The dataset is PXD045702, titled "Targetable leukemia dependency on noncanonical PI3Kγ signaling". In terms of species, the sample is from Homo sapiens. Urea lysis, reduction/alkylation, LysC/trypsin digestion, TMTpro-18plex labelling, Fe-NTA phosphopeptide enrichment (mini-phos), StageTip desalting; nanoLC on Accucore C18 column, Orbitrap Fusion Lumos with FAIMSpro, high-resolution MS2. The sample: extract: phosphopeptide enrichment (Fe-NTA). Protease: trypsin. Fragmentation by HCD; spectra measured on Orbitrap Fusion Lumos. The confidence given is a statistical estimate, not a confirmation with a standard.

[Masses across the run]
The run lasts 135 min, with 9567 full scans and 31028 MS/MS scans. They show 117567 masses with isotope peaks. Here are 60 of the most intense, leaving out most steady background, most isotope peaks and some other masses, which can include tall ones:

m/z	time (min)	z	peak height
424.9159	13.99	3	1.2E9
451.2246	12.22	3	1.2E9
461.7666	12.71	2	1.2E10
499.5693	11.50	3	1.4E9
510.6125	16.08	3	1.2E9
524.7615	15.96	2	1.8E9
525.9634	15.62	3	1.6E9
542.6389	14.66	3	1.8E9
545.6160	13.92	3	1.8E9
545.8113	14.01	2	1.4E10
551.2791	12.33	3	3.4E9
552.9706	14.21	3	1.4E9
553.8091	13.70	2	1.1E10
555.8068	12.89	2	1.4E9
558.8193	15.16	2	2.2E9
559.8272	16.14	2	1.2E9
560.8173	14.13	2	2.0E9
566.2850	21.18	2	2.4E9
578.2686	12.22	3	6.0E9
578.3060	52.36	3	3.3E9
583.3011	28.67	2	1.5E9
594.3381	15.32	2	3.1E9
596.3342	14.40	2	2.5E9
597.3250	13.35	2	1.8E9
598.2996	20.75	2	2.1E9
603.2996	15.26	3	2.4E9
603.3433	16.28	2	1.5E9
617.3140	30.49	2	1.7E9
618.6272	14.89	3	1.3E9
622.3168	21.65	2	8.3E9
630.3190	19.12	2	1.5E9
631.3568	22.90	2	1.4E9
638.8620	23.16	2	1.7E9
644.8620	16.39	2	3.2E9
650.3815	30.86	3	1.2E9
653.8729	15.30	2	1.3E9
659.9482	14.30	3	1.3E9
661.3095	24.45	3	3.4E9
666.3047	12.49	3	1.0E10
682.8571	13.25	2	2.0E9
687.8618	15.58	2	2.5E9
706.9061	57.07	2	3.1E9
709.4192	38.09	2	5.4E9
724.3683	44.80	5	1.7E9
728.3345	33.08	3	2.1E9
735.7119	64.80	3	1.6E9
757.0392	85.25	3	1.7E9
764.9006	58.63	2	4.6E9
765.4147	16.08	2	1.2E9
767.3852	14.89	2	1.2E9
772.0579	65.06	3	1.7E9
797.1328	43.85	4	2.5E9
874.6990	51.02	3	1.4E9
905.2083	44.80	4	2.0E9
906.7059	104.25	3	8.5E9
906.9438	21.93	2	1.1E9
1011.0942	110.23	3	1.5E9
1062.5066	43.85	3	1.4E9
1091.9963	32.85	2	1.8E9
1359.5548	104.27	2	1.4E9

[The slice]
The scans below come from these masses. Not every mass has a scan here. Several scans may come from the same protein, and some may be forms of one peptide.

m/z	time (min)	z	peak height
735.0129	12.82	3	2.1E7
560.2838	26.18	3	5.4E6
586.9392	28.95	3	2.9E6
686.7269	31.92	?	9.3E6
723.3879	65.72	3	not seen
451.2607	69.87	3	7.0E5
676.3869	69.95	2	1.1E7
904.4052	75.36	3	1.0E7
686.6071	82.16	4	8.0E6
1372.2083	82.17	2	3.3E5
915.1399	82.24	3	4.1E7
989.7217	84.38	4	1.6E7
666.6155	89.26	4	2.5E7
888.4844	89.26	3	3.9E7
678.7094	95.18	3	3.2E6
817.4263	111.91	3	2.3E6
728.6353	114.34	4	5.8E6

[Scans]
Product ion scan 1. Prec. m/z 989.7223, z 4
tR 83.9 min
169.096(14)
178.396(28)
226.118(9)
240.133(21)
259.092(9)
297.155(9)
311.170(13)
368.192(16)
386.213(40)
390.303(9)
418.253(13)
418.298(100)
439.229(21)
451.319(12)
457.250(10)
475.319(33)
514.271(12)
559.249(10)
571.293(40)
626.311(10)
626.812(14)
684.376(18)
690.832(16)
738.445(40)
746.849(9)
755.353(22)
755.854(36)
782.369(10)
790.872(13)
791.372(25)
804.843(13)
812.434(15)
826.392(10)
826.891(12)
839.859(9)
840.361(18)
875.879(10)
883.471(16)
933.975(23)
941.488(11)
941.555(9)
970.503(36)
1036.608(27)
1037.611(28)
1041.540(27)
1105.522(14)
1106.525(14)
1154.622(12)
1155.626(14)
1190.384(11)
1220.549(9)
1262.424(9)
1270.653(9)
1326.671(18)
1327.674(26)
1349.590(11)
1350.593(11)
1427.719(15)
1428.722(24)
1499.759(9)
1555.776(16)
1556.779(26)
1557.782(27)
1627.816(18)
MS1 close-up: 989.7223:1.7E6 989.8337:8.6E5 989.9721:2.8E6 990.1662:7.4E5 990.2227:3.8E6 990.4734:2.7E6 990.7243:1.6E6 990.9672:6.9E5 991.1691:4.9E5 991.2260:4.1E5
Sequences that fit:
1) (+304.21)-IGPPS(+79.97)PGDDEEEAAAAAGAPAAAGATGDLASAQLGGAPNR [90%]
Fragment assignments:
169.096(14) [internal AP]
178.396(28) [?]
226.118(9) [internal GAP]
240.133(21) [internal APA]
259.092(9) [internal EE]
297.155(9) [internal AGAP]
311.170(13) [internal APAA]
368.192(16) [internal PAAAG]
386.213(40) [y3]
390.303(9) [a1]
418.253(13) [?]
418.298(100) [b1]
439.229(21) [internal PAAAGA]
451.319(12) [?]
457.250(10) [y4]
475.319(33) [b2]
514.271(12) [y5]
559.249(10) [?]
571.293(40) [y6]
626.311(10) [?]
626.812(14) [y13-17^2]
684.376(18) [y7]
690.832(16) [?]
738.445(40) [b5-98]
746.849(9) [?]
755.353(22) [?]
755.854(36) [?]
782.369(10) [?]
790.872(13) [?]
791.372(25) [?]
804.843(13) [?]
812.434(15) [y8]
826.392(10) [?]
826.891(12) [?]
839.859(9) [?]
840.361(18) [?]
875.879(10) [?]
883.471(16) [y9]
933.975(23) [?]
941.488(11) [?]
941.555(9) [?]
970.503(36) [y10]
1036.608(27) [?]
1037.611(28) [?]
1041.540(27) [y11]
1105.522(14) [b8]
1106.525(14) [b8 13C]
1154.622(12) [y12]
1155.626(14) [y12 13C]
1190.384(11) [?]
1220.549(9) [b9]
1262.424(9) [?]
1270.653(9) [?]
1326.671(18) [y14]
1327.674(26) [y14 13C]
1349.590(11) [b10]
1350.593(11) [b10 13C]
1427.719(15) [y15]
1428.722(24) [y15 13C]
1499.759(9) [?]
1555.776(16) [y17]
1556.779(26) [y17 13C]
1557.782(27) [y17 13C2]
1627.816(18) [?]

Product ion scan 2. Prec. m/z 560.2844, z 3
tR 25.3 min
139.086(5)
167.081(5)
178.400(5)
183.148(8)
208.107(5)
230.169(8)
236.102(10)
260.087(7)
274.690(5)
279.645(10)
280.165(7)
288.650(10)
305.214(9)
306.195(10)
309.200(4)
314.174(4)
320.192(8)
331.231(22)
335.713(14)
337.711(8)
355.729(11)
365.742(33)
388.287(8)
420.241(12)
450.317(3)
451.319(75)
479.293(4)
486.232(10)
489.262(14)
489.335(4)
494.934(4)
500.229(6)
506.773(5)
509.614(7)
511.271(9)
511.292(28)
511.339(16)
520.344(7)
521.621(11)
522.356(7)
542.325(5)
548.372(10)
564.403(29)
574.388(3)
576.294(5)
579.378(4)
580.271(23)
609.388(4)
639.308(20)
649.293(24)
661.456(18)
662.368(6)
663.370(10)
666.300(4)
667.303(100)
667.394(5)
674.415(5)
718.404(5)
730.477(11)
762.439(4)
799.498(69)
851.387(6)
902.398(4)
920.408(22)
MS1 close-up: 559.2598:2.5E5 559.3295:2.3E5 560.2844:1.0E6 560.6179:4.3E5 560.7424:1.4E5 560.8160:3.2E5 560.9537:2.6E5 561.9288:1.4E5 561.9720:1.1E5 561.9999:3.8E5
Sequences that fit:
1) (+304.21)-DC(+57.02)SPSS(+79.97)PLK(+304.21) [99%]
Fragment assignments:
139.086(5) [?]
167.081(5) [?]
178.400(5) [?]
183.148(8) [?]
208.107(5) [?]
230.169(8) [?]
236.102(10) [?]
260.087(7) [?]
274.690(5) [?]
279.645(10) [?]
280.165(7) [?]
288.650(10) [?]
305.214(9) [tag ion]
306.195(10) [?]
309.200(4) [?]
314.174(4) [?]
320.192(8) [?]
331.231(22) [y3^2]
335.713(14) [?]
337.711(8) [?]
355.729(11) [?]
365.742(33) [y4-98^2]
388.287(8) [?]
420.241(12) [b1]
450.317(3) [?]
451.319(75) [y1]
479.293(4) [?]
486.232(10) [?]
489.262(14) [?]
489.335(4) [?]
494.934(4) [?]
500.229(6) [?]
506.773(5) [y6^2]
509.614(7) [?]
511.271(9) [?]
511.292(28) [?]
511.339(16) [?]
520.344(7) [?]
521.621(11) [?]
522.356(7) [?]
542.325(5) [?]
548.372(10) [?]
564.403(29) [y2]
574.388(3) [?]
576.294(5) [?]
579.378(4) [?]
580.271(23) [b2]
609.388(4) [?]
639.308(20) [a3]
649.293(24) [b3-18]
661.456(18) [y3]
662.368(6) [?]
663.370(10) [?]
666.300(4) [?]
667.303(100) [b3]
667.394(5) [?]
674.415(5) [?]
718.404(5) [?]
730.477(11) [y4-98]
762.439(4) [?]
799.498(69) [?]
851.387(6) [b5]
902.398(4) [?]
920.408(22) [b6-98]

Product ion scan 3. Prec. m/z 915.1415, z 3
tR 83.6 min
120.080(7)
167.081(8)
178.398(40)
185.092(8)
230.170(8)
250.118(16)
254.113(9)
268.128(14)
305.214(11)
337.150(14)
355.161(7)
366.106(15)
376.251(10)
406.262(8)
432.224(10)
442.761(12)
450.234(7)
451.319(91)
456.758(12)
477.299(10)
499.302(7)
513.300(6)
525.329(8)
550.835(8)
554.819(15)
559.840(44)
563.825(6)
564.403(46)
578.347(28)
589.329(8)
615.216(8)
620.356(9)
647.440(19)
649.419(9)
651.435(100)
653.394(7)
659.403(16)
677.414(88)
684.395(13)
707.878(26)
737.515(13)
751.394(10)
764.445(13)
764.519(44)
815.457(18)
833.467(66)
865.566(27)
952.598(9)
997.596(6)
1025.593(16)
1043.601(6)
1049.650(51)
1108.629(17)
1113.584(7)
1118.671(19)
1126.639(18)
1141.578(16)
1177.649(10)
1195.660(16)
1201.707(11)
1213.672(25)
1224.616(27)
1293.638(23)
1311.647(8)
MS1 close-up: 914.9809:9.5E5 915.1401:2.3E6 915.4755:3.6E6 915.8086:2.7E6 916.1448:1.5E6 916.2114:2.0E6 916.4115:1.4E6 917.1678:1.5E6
Sequences that fit:
1) (+304.21)-TATVSS(+79.97)PLTSPTS(+79.97)PSTLSLK(+304.21) [95%]
Fragment assignments:
120.080(7) [?]
167.081(8) [internal SP-18]
178.398(40) [?]
185.092(8) [internal SP]
230.170(8) [?]
250.118(16) [?]
254.113(9) [?]
268.128(14) [?]
305.214(11) [tag ion]
337.150(14) [?]
355.161(7) [?]
366.106(15) [internal PTS(+79.97)]
376.251(10) [?]
406.262(8) [b1]
432.224(10) [?]
442.761(12) [?]
450.234(7) [?]
451.319(91) [y1]
456.758(12) [?]
477.299(10) [b2]
499.302(7) [?]
513.300(6) [?]
525.329(8) [y7^2]
550.835(8) [?]
554.819(15) [?]
559.840(44) [y8-98^2]
563.825(6) [?]
564.403(46) [y2]
578.347(28) [b3]
589.329(8) [?]
615.216(8) [?]
620.356(9) [?]
647.440(19) [?]
649.419(9) [a4]
651.435(100) [y3]
653.394(7) [?]
659.403(16) [b4-18]
677.414(88) [b4]
684.395(13) [?]
707.878(26) [y10^2]
737.515(13) [?]
751.394(10) [y11^2]
764.445(13) [b5]
764.519(44) [y4]
815.457(18) [?]
833.467(66) [b6-98]
865.566(27) [y5]
952.598(9) [y6]
997.596(6) [?]
1025.593(16) [?]
1043.601(6) [b8-98]
1049.650(51) [y7]
1108.629(17) [?]
1113.584(7) [a8]
1118.671(19) [y8-98]
1126.639(18) [?]
1141.578(16) [b8]
1177.649(10) [?]
1195.660(16) [?]
1201.707(11) [?]
1213.672(25) [?]
1224.616(27) [b9-18]
1293.638(23) [?]
1311.647(8) [b10-18]

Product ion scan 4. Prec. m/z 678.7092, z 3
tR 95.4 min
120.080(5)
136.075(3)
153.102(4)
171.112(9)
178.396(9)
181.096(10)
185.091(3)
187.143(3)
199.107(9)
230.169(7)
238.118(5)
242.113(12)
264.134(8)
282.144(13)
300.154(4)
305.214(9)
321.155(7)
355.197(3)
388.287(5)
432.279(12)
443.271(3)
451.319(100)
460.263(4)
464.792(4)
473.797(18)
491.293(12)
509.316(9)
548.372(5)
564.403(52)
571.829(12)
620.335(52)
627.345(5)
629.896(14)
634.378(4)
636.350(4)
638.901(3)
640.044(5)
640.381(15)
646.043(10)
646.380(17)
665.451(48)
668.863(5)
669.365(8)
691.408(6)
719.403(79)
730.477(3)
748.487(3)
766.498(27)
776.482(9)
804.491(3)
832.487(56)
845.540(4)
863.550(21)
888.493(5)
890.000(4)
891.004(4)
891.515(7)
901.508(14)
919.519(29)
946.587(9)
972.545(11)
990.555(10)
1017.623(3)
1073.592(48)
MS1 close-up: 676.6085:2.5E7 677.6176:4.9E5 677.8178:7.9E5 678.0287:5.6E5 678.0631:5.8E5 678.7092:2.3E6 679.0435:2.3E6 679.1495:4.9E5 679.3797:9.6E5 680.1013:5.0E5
Sequences that fit:
1) (+304.21)-WEVLSAT(+79.97)PTTIK(+304.21) [99%]
Fragment assignments:
120.080(5) [?]
136.075(3) [?]
153.102(4) [?]
171.112(9) [internal PT-28]
178.396(9) [?]
181.096(10) [internal PT-18]
185.091(3) [?]
187.143(3) [?]
199.107(9) [internal PT]
230.169(7) [?]
238.118(5) [?]
242.113(12) [?]
264.134(8) [?]
282.144(13) [internal PTT-18]
300.154(4) [internal PTT]
305.214(9) [tag ion]
321.155(7) [?]
355.197(3) [?]
388.287(5) [?]
432.279(12) [y5^2]
443.271(3) [?]
451.319(100) [y1]
460.263(4) [?]
464.792(4) [?]
473.797(18) [y6-98^2]
491.293(12) [b1]
509.316(9) [y7-98^2]
548.372(5) [?]
564.403(52) [y2]
571.829(12) [?]
620.335(52) [b2]
627.345(5) [?]
629.896(14) [?]
634.378(4) [?]
636.350(4) [?]
638.901(3) [?]
640.044(5) [?]
640.381(15) [?]
646.043(10) [?]
646.380(17) [?]
665.451(48) [y3]
668.863(5) [?]
669.365(8) [?]
691.408(6) [a3]
719.403(79) [b3]
730.477(3) [?]
748.487(3) [y4-18]
766.498(27) [y4]
776.482(9) [?]
804.491(3) [a4]
832.487(56) [b4]
845.540(4) [y5-18]
863.550(21) [y5]
888.493(5) [?]
890.000(4) [?]
891.004(4) [?]
891.515(7) [?]
901.508(14) [b5-18]
919.519(29) [b5]
946.587(9) [y6-98]
972.545(11) [b6-18]
990.555(10) [b6]
1017.623(3) [y7-98]
1073.592(48) [b7-98]

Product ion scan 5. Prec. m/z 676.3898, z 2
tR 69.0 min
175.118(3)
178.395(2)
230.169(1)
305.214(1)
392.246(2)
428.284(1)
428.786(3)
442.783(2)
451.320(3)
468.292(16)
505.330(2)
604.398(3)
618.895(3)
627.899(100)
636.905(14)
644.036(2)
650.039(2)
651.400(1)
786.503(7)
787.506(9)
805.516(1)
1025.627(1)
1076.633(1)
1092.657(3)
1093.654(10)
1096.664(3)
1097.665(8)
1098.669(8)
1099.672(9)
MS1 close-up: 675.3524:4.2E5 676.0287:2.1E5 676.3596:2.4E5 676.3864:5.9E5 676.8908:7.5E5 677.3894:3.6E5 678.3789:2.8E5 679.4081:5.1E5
Sequences that fit:
1) (+304.21)-SLVIS(+79.97)PPVR [99%]
Fragment assignments:
175.118(3) [y1]
178.395(2) [?]
230.169(1) [?]
305.214(1) [tag ion]
392.246(2) [b1]
428.284(1) [?]
428.786(3) [?]
442.783(2) [?]
451.320(3) [?]
468.292(16) [y4]
505.330(2) [b2]
604.398(3) [b3]
618.895(3) [?]
627.899(100) [?]
636.905(14) [?]
644.036(2) [?]
650.039(2) [?]
651.400(1) [?]
786.503(7) [b5-98]
787.506(9) [?]
805.516(1) [?]
1025.627(1) [?]
1076.633(1) [?]
1092.657(3) [?]
1093.654(10) [?]
1096.664(3) [?]
1097.665(8) [?]
1098.669(8) [?]
1099.672(9) [?]

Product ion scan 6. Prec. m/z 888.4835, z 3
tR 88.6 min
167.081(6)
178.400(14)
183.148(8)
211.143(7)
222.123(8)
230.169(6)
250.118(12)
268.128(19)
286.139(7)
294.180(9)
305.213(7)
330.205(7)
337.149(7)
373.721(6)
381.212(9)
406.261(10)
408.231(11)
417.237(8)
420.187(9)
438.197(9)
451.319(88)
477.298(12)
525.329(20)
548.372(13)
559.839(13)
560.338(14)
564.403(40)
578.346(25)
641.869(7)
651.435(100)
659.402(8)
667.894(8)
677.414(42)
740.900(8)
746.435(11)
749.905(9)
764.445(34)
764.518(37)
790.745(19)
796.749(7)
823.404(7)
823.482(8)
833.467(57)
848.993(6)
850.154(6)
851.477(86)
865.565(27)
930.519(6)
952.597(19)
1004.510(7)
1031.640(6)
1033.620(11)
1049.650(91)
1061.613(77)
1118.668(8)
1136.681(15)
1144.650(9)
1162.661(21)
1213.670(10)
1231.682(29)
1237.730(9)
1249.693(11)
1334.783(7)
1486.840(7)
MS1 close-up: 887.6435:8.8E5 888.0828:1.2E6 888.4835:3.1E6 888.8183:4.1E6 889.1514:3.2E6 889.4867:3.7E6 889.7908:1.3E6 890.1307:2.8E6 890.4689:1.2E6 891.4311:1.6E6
Against scan 3, the neutral mass is about 79.97 Da lighter. Recurring here: scan 3's y1, y2, y3, y4, y5, y6, y7 and y7^2. Shifted by that mass, divided by the ion's charge: that scan's b8 to 1061.613, y10^2 to 667.894.
Sequences that fit:
1) (+304.21)-TATVSSPLTS(+79.97)PTSPSTLSLK(+304.21) [95%]
Fragment assignments:
167.081(6) [?]
178.400(14) [?]
183.148(8) [internal PL-28]
211.143(7) [internal PL]
222.123(8) [?]
230.169(6) [?]
250.118(12) [?]
268.128(19) [internal PTS-18]
286.139(7) [internal PTS]
294.180(9) [?]
305.213(7) [tag ion]
330.205(7) [?]
337.149(7) [?]
373.721(6) [?]
381.212(9) [?]
406.261(10) [b1]
408.231(11) [?]
417.237(8) [?]
420.187(9) [?]
438.197(9) [?]
451.319(88) [y1]
477.298(12) [b2]
525.329(20) [y7^2]
548.372(13) [?]
559.839(13) [y8-18^2]
560.338(14) [b3-18]
564.403(40) [y2]
578.346(25) [b3]
641.869(7) [?]
651.435(100) [y3]
659.402(8) [b4-18]
667.894(8) [y10^2]
677.414(42) [b4]
740.900(8) [?]
746.435(11) [b5-18]
749.905(9) [?]
764.445(34) [b5]
764.518(37) [y4]
790.745(19) [?]
796.749(7) [?]
823.404(7) [?]
823.482(8) [a6]
833.467(57) [b6-18]
848.993(6) [?]
850.154(6) [?]
851.477(86) [b6]
865.565(27) [y5]
930.519(6) [b7-18]
952.597(19) [y6]
1004.510(7) [?]
1031.640(6) [y7-18]
1033.620(11) [a8]
1049.650(91) [y7]
1061.613(77) [b8]
1118.668(8) [y8-18]
1136.681(15) [y8]
1144.650(9) [b9-18]
1162.661(21) [b9]
1213.670(10) [?]
1231.682(29) [b10-98]
1237.730(9) [y9]
1249.693(11) [?]
1334.783(7) [y10]
1486.840(7) [?]

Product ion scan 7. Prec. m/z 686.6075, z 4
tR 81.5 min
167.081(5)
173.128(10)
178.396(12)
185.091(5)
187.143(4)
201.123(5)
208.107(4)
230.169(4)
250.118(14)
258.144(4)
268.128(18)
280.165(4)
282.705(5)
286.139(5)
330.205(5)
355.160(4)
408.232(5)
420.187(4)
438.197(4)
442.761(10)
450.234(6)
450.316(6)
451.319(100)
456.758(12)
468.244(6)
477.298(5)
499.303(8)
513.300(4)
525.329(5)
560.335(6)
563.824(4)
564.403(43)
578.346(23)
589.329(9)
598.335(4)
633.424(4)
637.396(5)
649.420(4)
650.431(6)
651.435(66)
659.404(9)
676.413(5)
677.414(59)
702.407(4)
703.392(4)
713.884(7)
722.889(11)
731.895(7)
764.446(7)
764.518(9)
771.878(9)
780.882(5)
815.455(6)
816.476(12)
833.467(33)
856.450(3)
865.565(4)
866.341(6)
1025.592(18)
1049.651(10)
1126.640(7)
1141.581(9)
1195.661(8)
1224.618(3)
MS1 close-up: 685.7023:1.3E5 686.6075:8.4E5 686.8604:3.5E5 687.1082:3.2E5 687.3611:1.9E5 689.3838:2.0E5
The same neutral mass as scan 3, in a different charge state, but 2 min earlier. A modification may sit on another residue here, which would move the fragments between the two sites. The peaks in common include scan 3's b8, y1, y2, y3, y4, y5, y7 and y7^2.
Sequences that fit:
1) (+304.21)-TATVSS(+79.97)PLTS(+79.97)PTSPSTLSLK(+304.21) [60%]
2) (+304.21)-TATVSS(+79.97)PLTSPTS(+79.97)PSTLSLK(+304.21) [30%]
Fragment assignments, assuming the first:
167.081(5) [internal SP-18]
173.128(10) [internal TV-28]
178.396(12) [?]
185.091(5) [internal SP]
187.143(4) [?]
201.123(5) [internal TV]
208.107(4) [?]
230.169(4) [?]
250.118(14) [?]
258.144(4) [?]
268.128(18) [internal PTS-18]
280.165(4) [?]
282.705(5) [y2^2]
286.139(5) [internal PTS]
330.205(5) [?]
355.160(4) [?]
408.232(5) [?]
420.187(4) [?]
438.197(4) [?]
442.761(10) [?]
450.234(6) [?]
450.316(6) [?]
451.319(100) [y1]
456.758(12) [?]
468.244(6) [?]
477.298(5) [b2]
499.303(8) [?]
513.300(4) [?]
525.329(5) [y7^2]
560.335(6) [b3-18]
563.824(4) [?]
564.403(43) [y2]
578.346(23) [b3]
589.329(9) [?]
598.335(4) [?]
633.424(4) [y3-18]
637.396(5) [?]
649.420(4) [a4]
650.431(6) [?]
651.435(66) [y3]
659.404(9) [b4-18]
676.413(5) [?]
677.414(59) [b4]
702.407(4) [y11-98^2]
703.392(4) [?]
713.884(7) [?]
722.889(11) [?]
731.895(7) [?]
764.446(7) [b5]
764.518(9) [y4]
771.878(9) [?]
780.882(5) [?]
815.455(6) [?]
816.476(12) [?]
833.467(33) [b6-98]
856.450(3) [?]
865.565(4) [y5]
866.341(6) [?]
1025.592(18) [?]
1049.651(10) [y7]
1126.640(7) [?]
1141.581(9) [b8]
1195.661(8) [?]
1224.618(3) [b9-18]

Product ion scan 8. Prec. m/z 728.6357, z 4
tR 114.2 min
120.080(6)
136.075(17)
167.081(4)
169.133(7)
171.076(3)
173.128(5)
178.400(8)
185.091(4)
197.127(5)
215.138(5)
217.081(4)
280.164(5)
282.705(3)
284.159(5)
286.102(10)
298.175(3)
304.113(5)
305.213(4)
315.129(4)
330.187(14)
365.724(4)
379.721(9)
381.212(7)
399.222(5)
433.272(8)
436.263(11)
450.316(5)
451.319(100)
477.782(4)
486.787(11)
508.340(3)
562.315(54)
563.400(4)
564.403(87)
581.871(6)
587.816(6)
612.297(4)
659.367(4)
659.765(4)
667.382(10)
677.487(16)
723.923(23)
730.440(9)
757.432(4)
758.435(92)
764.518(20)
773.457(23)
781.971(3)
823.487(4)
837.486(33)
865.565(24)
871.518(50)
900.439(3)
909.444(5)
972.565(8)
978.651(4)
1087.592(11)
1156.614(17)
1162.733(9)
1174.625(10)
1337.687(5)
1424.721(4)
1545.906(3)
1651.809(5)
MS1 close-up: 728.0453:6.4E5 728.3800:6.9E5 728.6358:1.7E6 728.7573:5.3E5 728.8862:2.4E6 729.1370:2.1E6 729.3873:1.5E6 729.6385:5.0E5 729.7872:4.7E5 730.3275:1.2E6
Sequences that fit:
1) (+304.21)-QEPVITDSYSGS(+79.97)TPSITSLIK(+304.21) [45%]
2) (+304.21)-QEPVITDSYSGST(+79.97)PSITSLIK(+304.21) [45%]
3) (+304.21)-QEPVITDSYS(+79.97)GSTPSITSLIK(+304.21) [10%]
Fragment assignments, assuming the first:
120.080(6) [?]
136.075(17) [imm(Y)]
167.081(4) [internal PS-18]
169.133(7) [internal PV-28]
171.076(3) [?]
173.128(5) [?]
178.400(8) [?]
185.091(4) [internal PS]
197.127(5) [internal PV]
215.138(5) [internal IT]
217.081(4) [internal TD]
280.164(5) [internal PSI-18]
282.705(3) [y2^2]
284.159(5) [?]
286.102(10) [internal TDS-18]
298.175(3) [internal PSI]
304.113(5) [internal TDS]
305.213(4) [tag ion]
315.129(4) [?]
330.187(14) [?]
365.724(4) [?]
379.721(9) [?]
381.212(7) [?]
399.222(5) [internal TPSI]
433.272(8) [b1]
436.263(11) [?]
450.316(5) [?]
451.319(100) [y1]
477.782(4) [?]
486.787(11) [?]
508.340(3) [?]
562.315(54) [b2]
563.400(4) [?]
564.403(87) [y2]
581.871(6) [y8^2]
587.816(6) [?]
612.297(4) [?]
659.367(4) [b3]
659.765(4) [?]
667.382(10) [?]
677.487(16) [y3]
723.923(23) [?]
730.440(9) [a4]
757.432(4) [?]
758.435(92) [b4]
764.518(20) [y4]
773.457(23) [?]
781.971(3) [?]
823.487(4) [?]
837.486(33) [?]
865.565(24) [y5]
871.518(50) [b5]
900.439(3) [?]
909.444(5) [?]
972.565(8) [b6]
978.651(4) [y6]
1087.592(11) [b7]
1156.614(17) [b8-18]
1162.733(9) [y8]
1174.625(10) [b8]
1337.687(5) [b9]
1424.721(4) [b10]
1545.906(3) [?]
1651.809(5) [b13-98]

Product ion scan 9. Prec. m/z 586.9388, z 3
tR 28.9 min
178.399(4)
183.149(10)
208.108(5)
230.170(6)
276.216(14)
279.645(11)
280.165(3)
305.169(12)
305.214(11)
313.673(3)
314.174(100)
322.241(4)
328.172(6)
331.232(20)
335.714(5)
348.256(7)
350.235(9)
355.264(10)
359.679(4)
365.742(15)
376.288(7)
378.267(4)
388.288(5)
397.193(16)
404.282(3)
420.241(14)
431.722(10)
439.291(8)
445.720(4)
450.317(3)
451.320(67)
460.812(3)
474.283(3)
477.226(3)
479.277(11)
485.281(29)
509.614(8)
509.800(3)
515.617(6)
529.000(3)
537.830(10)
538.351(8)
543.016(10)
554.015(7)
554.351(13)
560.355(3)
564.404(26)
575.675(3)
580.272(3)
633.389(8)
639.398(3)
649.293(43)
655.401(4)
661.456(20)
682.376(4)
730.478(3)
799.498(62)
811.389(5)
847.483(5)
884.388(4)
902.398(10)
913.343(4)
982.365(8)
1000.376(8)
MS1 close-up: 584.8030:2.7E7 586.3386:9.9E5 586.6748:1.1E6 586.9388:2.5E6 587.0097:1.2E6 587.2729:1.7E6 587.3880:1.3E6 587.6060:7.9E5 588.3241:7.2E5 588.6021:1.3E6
Relative to scan 2, this peptide measures about 79.96 Da heavier. The peaks in common include that scan's b1, b2, y1, y2, y3 and y3^2.
Sequences that fit:
1) (+304.21)-DC(+57.02)S(+79.97)PSS(+79.97)PLK(+304.21) [90%]
2) (+304.21)-DC(+57.02)S(+79.97)PS(+79.97)SPLK(+304.21) [5%]
Fragment assignments, assuming the first:
178.399(4) [?]
183.149(10) [?]
208.108(5) [?]
230.170(6) [?]
276.216(14) [?]
279.645(11) [?]
280.165(3) [?]
305.169(12) [?]
305.214(11) [tag ion]
313.673(3) [?]
314.174(100) [?]
322.241(4) [?]
328.172(6) [?]
331.232(20) [y3^2]
335.714(5) [?]
348.256(7) [?]
350.235(9) [?]
355.264(10) [?]
359.679(4) [?]
365.742(15) [y4-98^2]
376.288(7) [?]
378.267(4) [?]
388.288(5) [?]
397.193(16) [?]
404.282(3) [?]
420.241(14) [b1]
431.722(10) [?]
439.291(8) [?]
445.720(4) [?]
450.317(3) [?]
451.320(67) [y1]
460.812(3) [?]
474.283(3) [?]
477.226(3) [?]
479.277(11) [?]
485.281(29) [?]
509.614(8) [?]
509.800(3) [?]
515.617(6) [?]
529.000(3) [?]
537.830(10) [?]
538.351(8) [?]
543.016(10) [?]
554.015(7) [?]
554.351(13) [?]
560.355(3) [?]
564.404(26) [y2]
575.675(3) [?]
580.272(3) [b2]
633.389(8) [?]
639.398(3) [?]
649.293(43) [b3-98]
655.401(4) [?]
661.456(20) [y3]
682.376(4) [?]
730.478(3) [y4-98]
799.498(62) [?]
811.389(5) [?]
847.483(5) [?]
884.388(4) [?]
902.398(10) [?]
913.343(4) [b5-18]
982.365(8) [?]
1000.376(8) [b6-98]

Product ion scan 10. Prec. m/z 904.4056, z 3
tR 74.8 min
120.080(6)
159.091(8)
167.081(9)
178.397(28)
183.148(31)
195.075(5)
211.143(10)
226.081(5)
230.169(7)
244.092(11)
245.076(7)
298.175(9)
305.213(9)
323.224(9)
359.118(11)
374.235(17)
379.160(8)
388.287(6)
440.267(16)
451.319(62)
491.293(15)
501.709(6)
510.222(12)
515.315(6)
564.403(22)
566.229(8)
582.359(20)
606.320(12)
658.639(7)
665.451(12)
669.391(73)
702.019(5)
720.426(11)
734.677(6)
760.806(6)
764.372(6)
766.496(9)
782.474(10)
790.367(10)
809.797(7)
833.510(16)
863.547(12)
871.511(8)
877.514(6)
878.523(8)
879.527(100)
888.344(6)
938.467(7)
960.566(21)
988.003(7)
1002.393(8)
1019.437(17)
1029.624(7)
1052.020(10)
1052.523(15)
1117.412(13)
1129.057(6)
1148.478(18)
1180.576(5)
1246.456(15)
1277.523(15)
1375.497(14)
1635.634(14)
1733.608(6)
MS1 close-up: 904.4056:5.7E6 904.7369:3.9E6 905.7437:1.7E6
Sequences that fit:
1) (+304.21)-WDS(+79.97)DNDEENEDVPISMK(+304.21) [99%]
Fragment assignments:
120.080(6) [?]
159.091(8) [imm(W)]
167.081(9) [?]
178.397(28) [?]
183.148(31) [internal PI-28]
195.075(5) [?]
211.143(10) [internal PI]
226.081(5) [internal EN-18]
230.169(7) [?]
244.092(11) [internal EN]
245.076(7) [internal DE]
298.175(9) [internal PIS]
305.213(9) [tag ion]
323.224(9) [?]
359.118(11) [internal NDE]
374.235(17) [?]
379.160(8) [?]
388.287(6) [?]
440.267(16) [y5^2]
451.319(62) [y1]
491.293(15) [b1]
501.709(6) [?]
510.222(12) [?]
515.315(6) [?]
564.403(22) [?]
566.229(8) [?]
582.359(20) [y2]
606.320(12) [b2]
658.639(7) [?]
665.451(12) [?]
669.391(73) [y3]
702.019(5) [?]
720.426(11) [?]
734.677(6) [?]
760.806(6) [?]
764.372(6) [?]
766.496(9) [?]
782.474(10) [y4]
790.367(10) [b4-98]
809.797(7) [?]
833.510(16) [?]
863.547(12) [?]
871.511(8) [?]
877.514(6) [?]
878.523(8) [?]
879.527(100) [y5]
888.344(6) [b4]
938.467(7) [?]
960.566(21) [?]
988.003(7) [?]
1002.393(8) [b5]
1019.437(17) [b6-98]
1029.624(7) [?]
1052.020(10) [?]
1052.523(15) [?]
1117.412(13) [b6]
1129.057(6) [?]
1148.478(18) [b7-98]
1180.576(5) [?]
1246.456(15) [b7]
1277.523(15) [b8-98]
1375.497(14) [b8]
1635.634(14) [b11-98]
1733.608(6) [b11]

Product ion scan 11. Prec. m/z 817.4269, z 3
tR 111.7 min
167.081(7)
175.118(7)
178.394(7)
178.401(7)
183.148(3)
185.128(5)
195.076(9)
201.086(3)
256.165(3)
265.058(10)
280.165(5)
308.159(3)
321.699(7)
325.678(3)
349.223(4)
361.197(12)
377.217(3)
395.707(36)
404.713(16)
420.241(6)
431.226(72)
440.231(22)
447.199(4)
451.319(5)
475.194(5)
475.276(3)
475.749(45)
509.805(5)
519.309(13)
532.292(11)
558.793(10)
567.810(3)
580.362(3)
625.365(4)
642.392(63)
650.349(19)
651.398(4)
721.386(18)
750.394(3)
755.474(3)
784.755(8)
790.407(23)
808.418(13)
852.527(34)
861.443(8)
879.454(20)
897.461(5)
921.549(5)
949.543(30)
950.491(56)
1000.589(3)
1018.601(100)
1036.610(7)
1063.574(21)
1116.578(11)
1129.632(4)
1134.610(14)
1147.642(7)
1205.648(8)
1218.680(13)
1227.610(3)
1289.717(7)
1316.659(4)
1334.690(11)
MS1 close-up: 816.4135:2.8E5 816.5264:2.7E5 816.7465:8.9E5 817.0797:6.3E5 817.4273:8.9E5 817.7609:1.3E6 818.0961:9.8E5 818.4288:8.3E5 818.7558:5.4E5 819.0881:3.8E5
Sequences that fit:
1) (+304.21)-DVMASAALAAEPS(+79.97)PLPGSLIR [99%]
Fragment assignments:
167.081(7) [?]
175.118(7) [y1]
178.394(7) [?]
178.401(7) [?]
183.148(3) [?]
185.128(5) [internal AL]
195.076(9) [?]
201.086(3) [internal AE]
256.165(3) [internal AAL]
265.058(10) [internal PS(+79.97)]
280.165(5) [?]
308.159(3) [?]
321.699(7) [y6^2]
325.678(3) [?]
349.223(4) [?]
361.197(12) [?]
377.217(3) [?]
395.707(36) [?]
404.713(16) [?]
420.241(6) [b1]
431.226(72) [?]
440.231(22) [?]
447.199(4) [?]
451.319(5) [?]
475.194(5) [internal PS(+79.97)PL]
475.276(3) [?]
475.749(45) [?]
509.805(5) [y10-98^2]
519.309(13) [b2]
532.292(11) [?]
558.793(10) [y10^2]
567.810(3) [?]
580.362(3) [?]
625.365(4) [y6-17]
642.392(63) [y6]
650.349(19) [b3]
651.398(4) [?]
721.386(18) [b4]
750.394(3) [?]
755.474(3) [y7]
784.755(8) [?]
790.407(23) [b5-18]
808.418(13) [b5]
852.527(34) [y8]
861.443(8) [b6-18]
879.454(20) [b6]
897.461(5) [?]
921.549(5) [y9-98]
949.543(30) [?]
950.491(56) [b7]
1000.589(3) [?]
1018.601(100) [y10-98]
1036.610(7) [?]
1063.574(21) [b8]
1116.578(11) [y10]
1129.632(4) [?]
1134.610(14) [b9]
1147.642(7) [y11-98]
1205.648(8) [b10]
1218.680(13) [y12-98]
1227.610(3) [y11-18]
1289.717(7) [y13-98]
1316.659(4) [y12]
1334.690(11) [b11]

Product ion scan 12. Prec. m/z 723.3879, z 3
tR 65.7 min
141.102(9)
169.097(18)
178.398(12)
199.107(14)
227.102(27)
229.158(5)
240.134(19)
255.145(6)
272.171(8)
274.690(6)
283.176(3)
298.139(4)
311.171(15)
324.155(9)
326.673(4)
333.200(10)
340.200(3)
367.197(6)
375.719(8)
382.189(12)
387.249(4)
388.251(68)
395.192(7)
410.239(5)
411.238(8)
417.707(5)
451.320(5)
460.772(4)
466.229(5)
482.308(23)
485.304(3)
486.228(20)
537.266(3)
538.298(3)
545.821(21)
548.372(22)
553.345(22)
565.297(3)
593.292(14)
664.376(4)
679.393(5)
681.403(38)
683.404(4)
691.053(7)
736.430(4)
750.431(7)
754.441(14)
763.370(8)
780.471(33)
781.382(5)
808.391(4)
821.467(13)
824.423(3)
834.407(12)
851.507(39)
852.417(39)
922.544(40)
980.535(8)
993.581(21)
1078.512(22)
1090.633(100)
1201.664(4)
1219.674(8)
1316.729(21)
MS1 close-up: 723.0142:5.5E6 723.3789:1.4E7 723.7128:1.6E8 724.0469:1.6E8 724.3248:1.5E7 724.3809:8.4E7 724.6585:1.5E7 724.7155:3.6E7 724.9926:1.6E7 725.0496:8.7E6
Sequences that fit:
1) (+304.21)-T(+79.97)PPTAPEPAAAVQAPLPR [99%]
Fragment assignments:
141.102(9) [internal AP-28]
169.097(18) [internal AP]
178.398(12) [?]
199.107(14) [internal PT]
227.102(27) [internal PE]
229.158(5) [?]
240.134(19) [internal PAA]
255.145(6) [y2-17]
272.171(8) [y2]
274.690(6) [?]
283.176(3) [?]
298.139(4) [internal APE]
311.171(15) [internal PAAA]
324.155(9) [internal PEP]
326.673(4) [?]
333.200(10) [?]
340.200(3) [?]
367.197(6) [internal PPTA]
375.719(8) [?]
382.189(12) [?]
387.249(4) [?]
388.251(68) [?]
395.192(7) [internal APEP]
410.239(5) [internal QAPL]
411.238(8) [?]
417.707(5) [?]
451.320(5) [?]
460.772(4) [?]
466.229(5) [internal PEPAA]
482.308(23) [y4]
485.304(3) [b2-98]
486.228(20) [b1]
537.266(3) [internal PEPAAA]
538.298(3) [internal PAAAVQ]
545.821(21) [y11^2]
548.372(22) [?]
553.345(22) [y5]
565.297(3) [?]
593.292(14) [internal PPTAPE]
664.376(4) [y6-17]
679.393(5) [?]
681.403(38) [y6]
683.404(4) [b4-98]
691.053(7) [?]
736.430(4) [?]
750.431(7) [?]
754.441(14) [b5-98]
763.370(8) [b4-18]
780.471(33) [y7]
781.382(5) [b4]
808.391(4) [?]
821.467(13) [?]
824.423(3) [a5]
834.407(12) [b5-18]
851.507(39) [y8]
852.417(39) [b5]
922.544(40) [y9]
980.535(8) [b7-98]
993.581(21) [y10]
1078.512(22) [b7]
1090.633(100) [y11]
1201.664(4) [y12-18]
1219.674(8) [y12]
1316.729(21) [y13]

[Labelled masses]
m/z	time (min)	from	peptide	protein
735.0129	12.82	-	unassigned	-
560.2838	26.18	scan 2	(+304.21)-DC(+57.02)SPSS(+79.97)PLK(+304.21)	DMXL1
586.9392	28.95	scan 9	(+304.21)-DC(+57.02)S(+79.97)PSS(+79.97)PLK(+304.21) (site uncertain)	DMXL1
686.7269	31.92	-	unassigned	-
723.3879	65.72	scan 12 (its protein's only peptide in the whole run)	(+304.21)-T(+79.97)PPTAPEPAAAVQAPLPR	PROB1 (rests on one peptide)
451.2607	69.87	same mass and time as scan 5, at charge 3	(+304.21)-SLVIS(+79.97)PPVR	BIN2
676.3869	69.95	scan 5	(+304.21)-SLVIS(+79.97)PPVR	BIN2
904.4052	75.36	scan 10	(+304.21)-WDS(+79.97)DNDEENEDVPISMK(+304.21)	DMXL1
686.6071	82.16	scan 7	(+304.21)-TATVSS(+79.97)PLTS(+79.97)PTSPSTLSLK(+304.21) (site uncertain)	BIN2
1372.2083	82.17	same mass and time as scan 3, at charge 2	(+304.21)-TATVSS(+79.97)PLTSPTS(+79.97)PSTLSLK(+304.21)	BIN2
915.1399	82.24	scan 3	(+304.21)-TATVSS(+79.97)PLTSPTS(+79.97)PSTLSLK(+304.21)	BIN2
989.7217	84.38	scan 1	(+304.21)-IGPPS(+79.97)PGDDEEEAAAAAGAPAAAGATGDLASAQLGGAPNR	SP3
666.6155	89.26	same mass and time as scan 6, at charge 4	(+304.21)-TATVSSPLTS(+79.97)PTSPSTLSLK(+304.21)	BIN2
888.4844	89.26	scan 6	(+304.21)-TATVSSPLTS(+79.97)PTSPSTLSLK(+304.21)	BIN2
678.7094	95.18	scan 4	(+304.21)-WEVLSAT(+79.97)PTTIK(+304.21)	SP3
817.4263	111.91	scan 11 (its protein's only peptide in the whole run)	(+304.21)-DVMASAALAAEPS(+79.97)PLPGSLIR	FSAF1 (rests on one peptide)
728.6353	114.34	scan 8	(+304.21)-QEPVITDSYSGS(+79.97)TPSITSLIK(+304.21) (site uncertain)	DMXL1

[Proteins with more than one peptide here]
- Scans 1 and 4: 2 peptides of Transcription factor Sp3 (SP3, Q02447). These scans cover residues 69-120 of its 781 residues.
- Scans 2, 8, 9 and 10: 3 peptides of DmX-like protein 1 (DMXL1, Q9Y485). These scans cover residues 1247-1267, 1903-1911 and 1968-1984 of its 3027 residues.
- Scans 3, 5, 6 and 7: 2 peptides of Bridging integrator 2 (BIN2, Q9UBW5). These scans cover residues 259-287 of its 565 residues.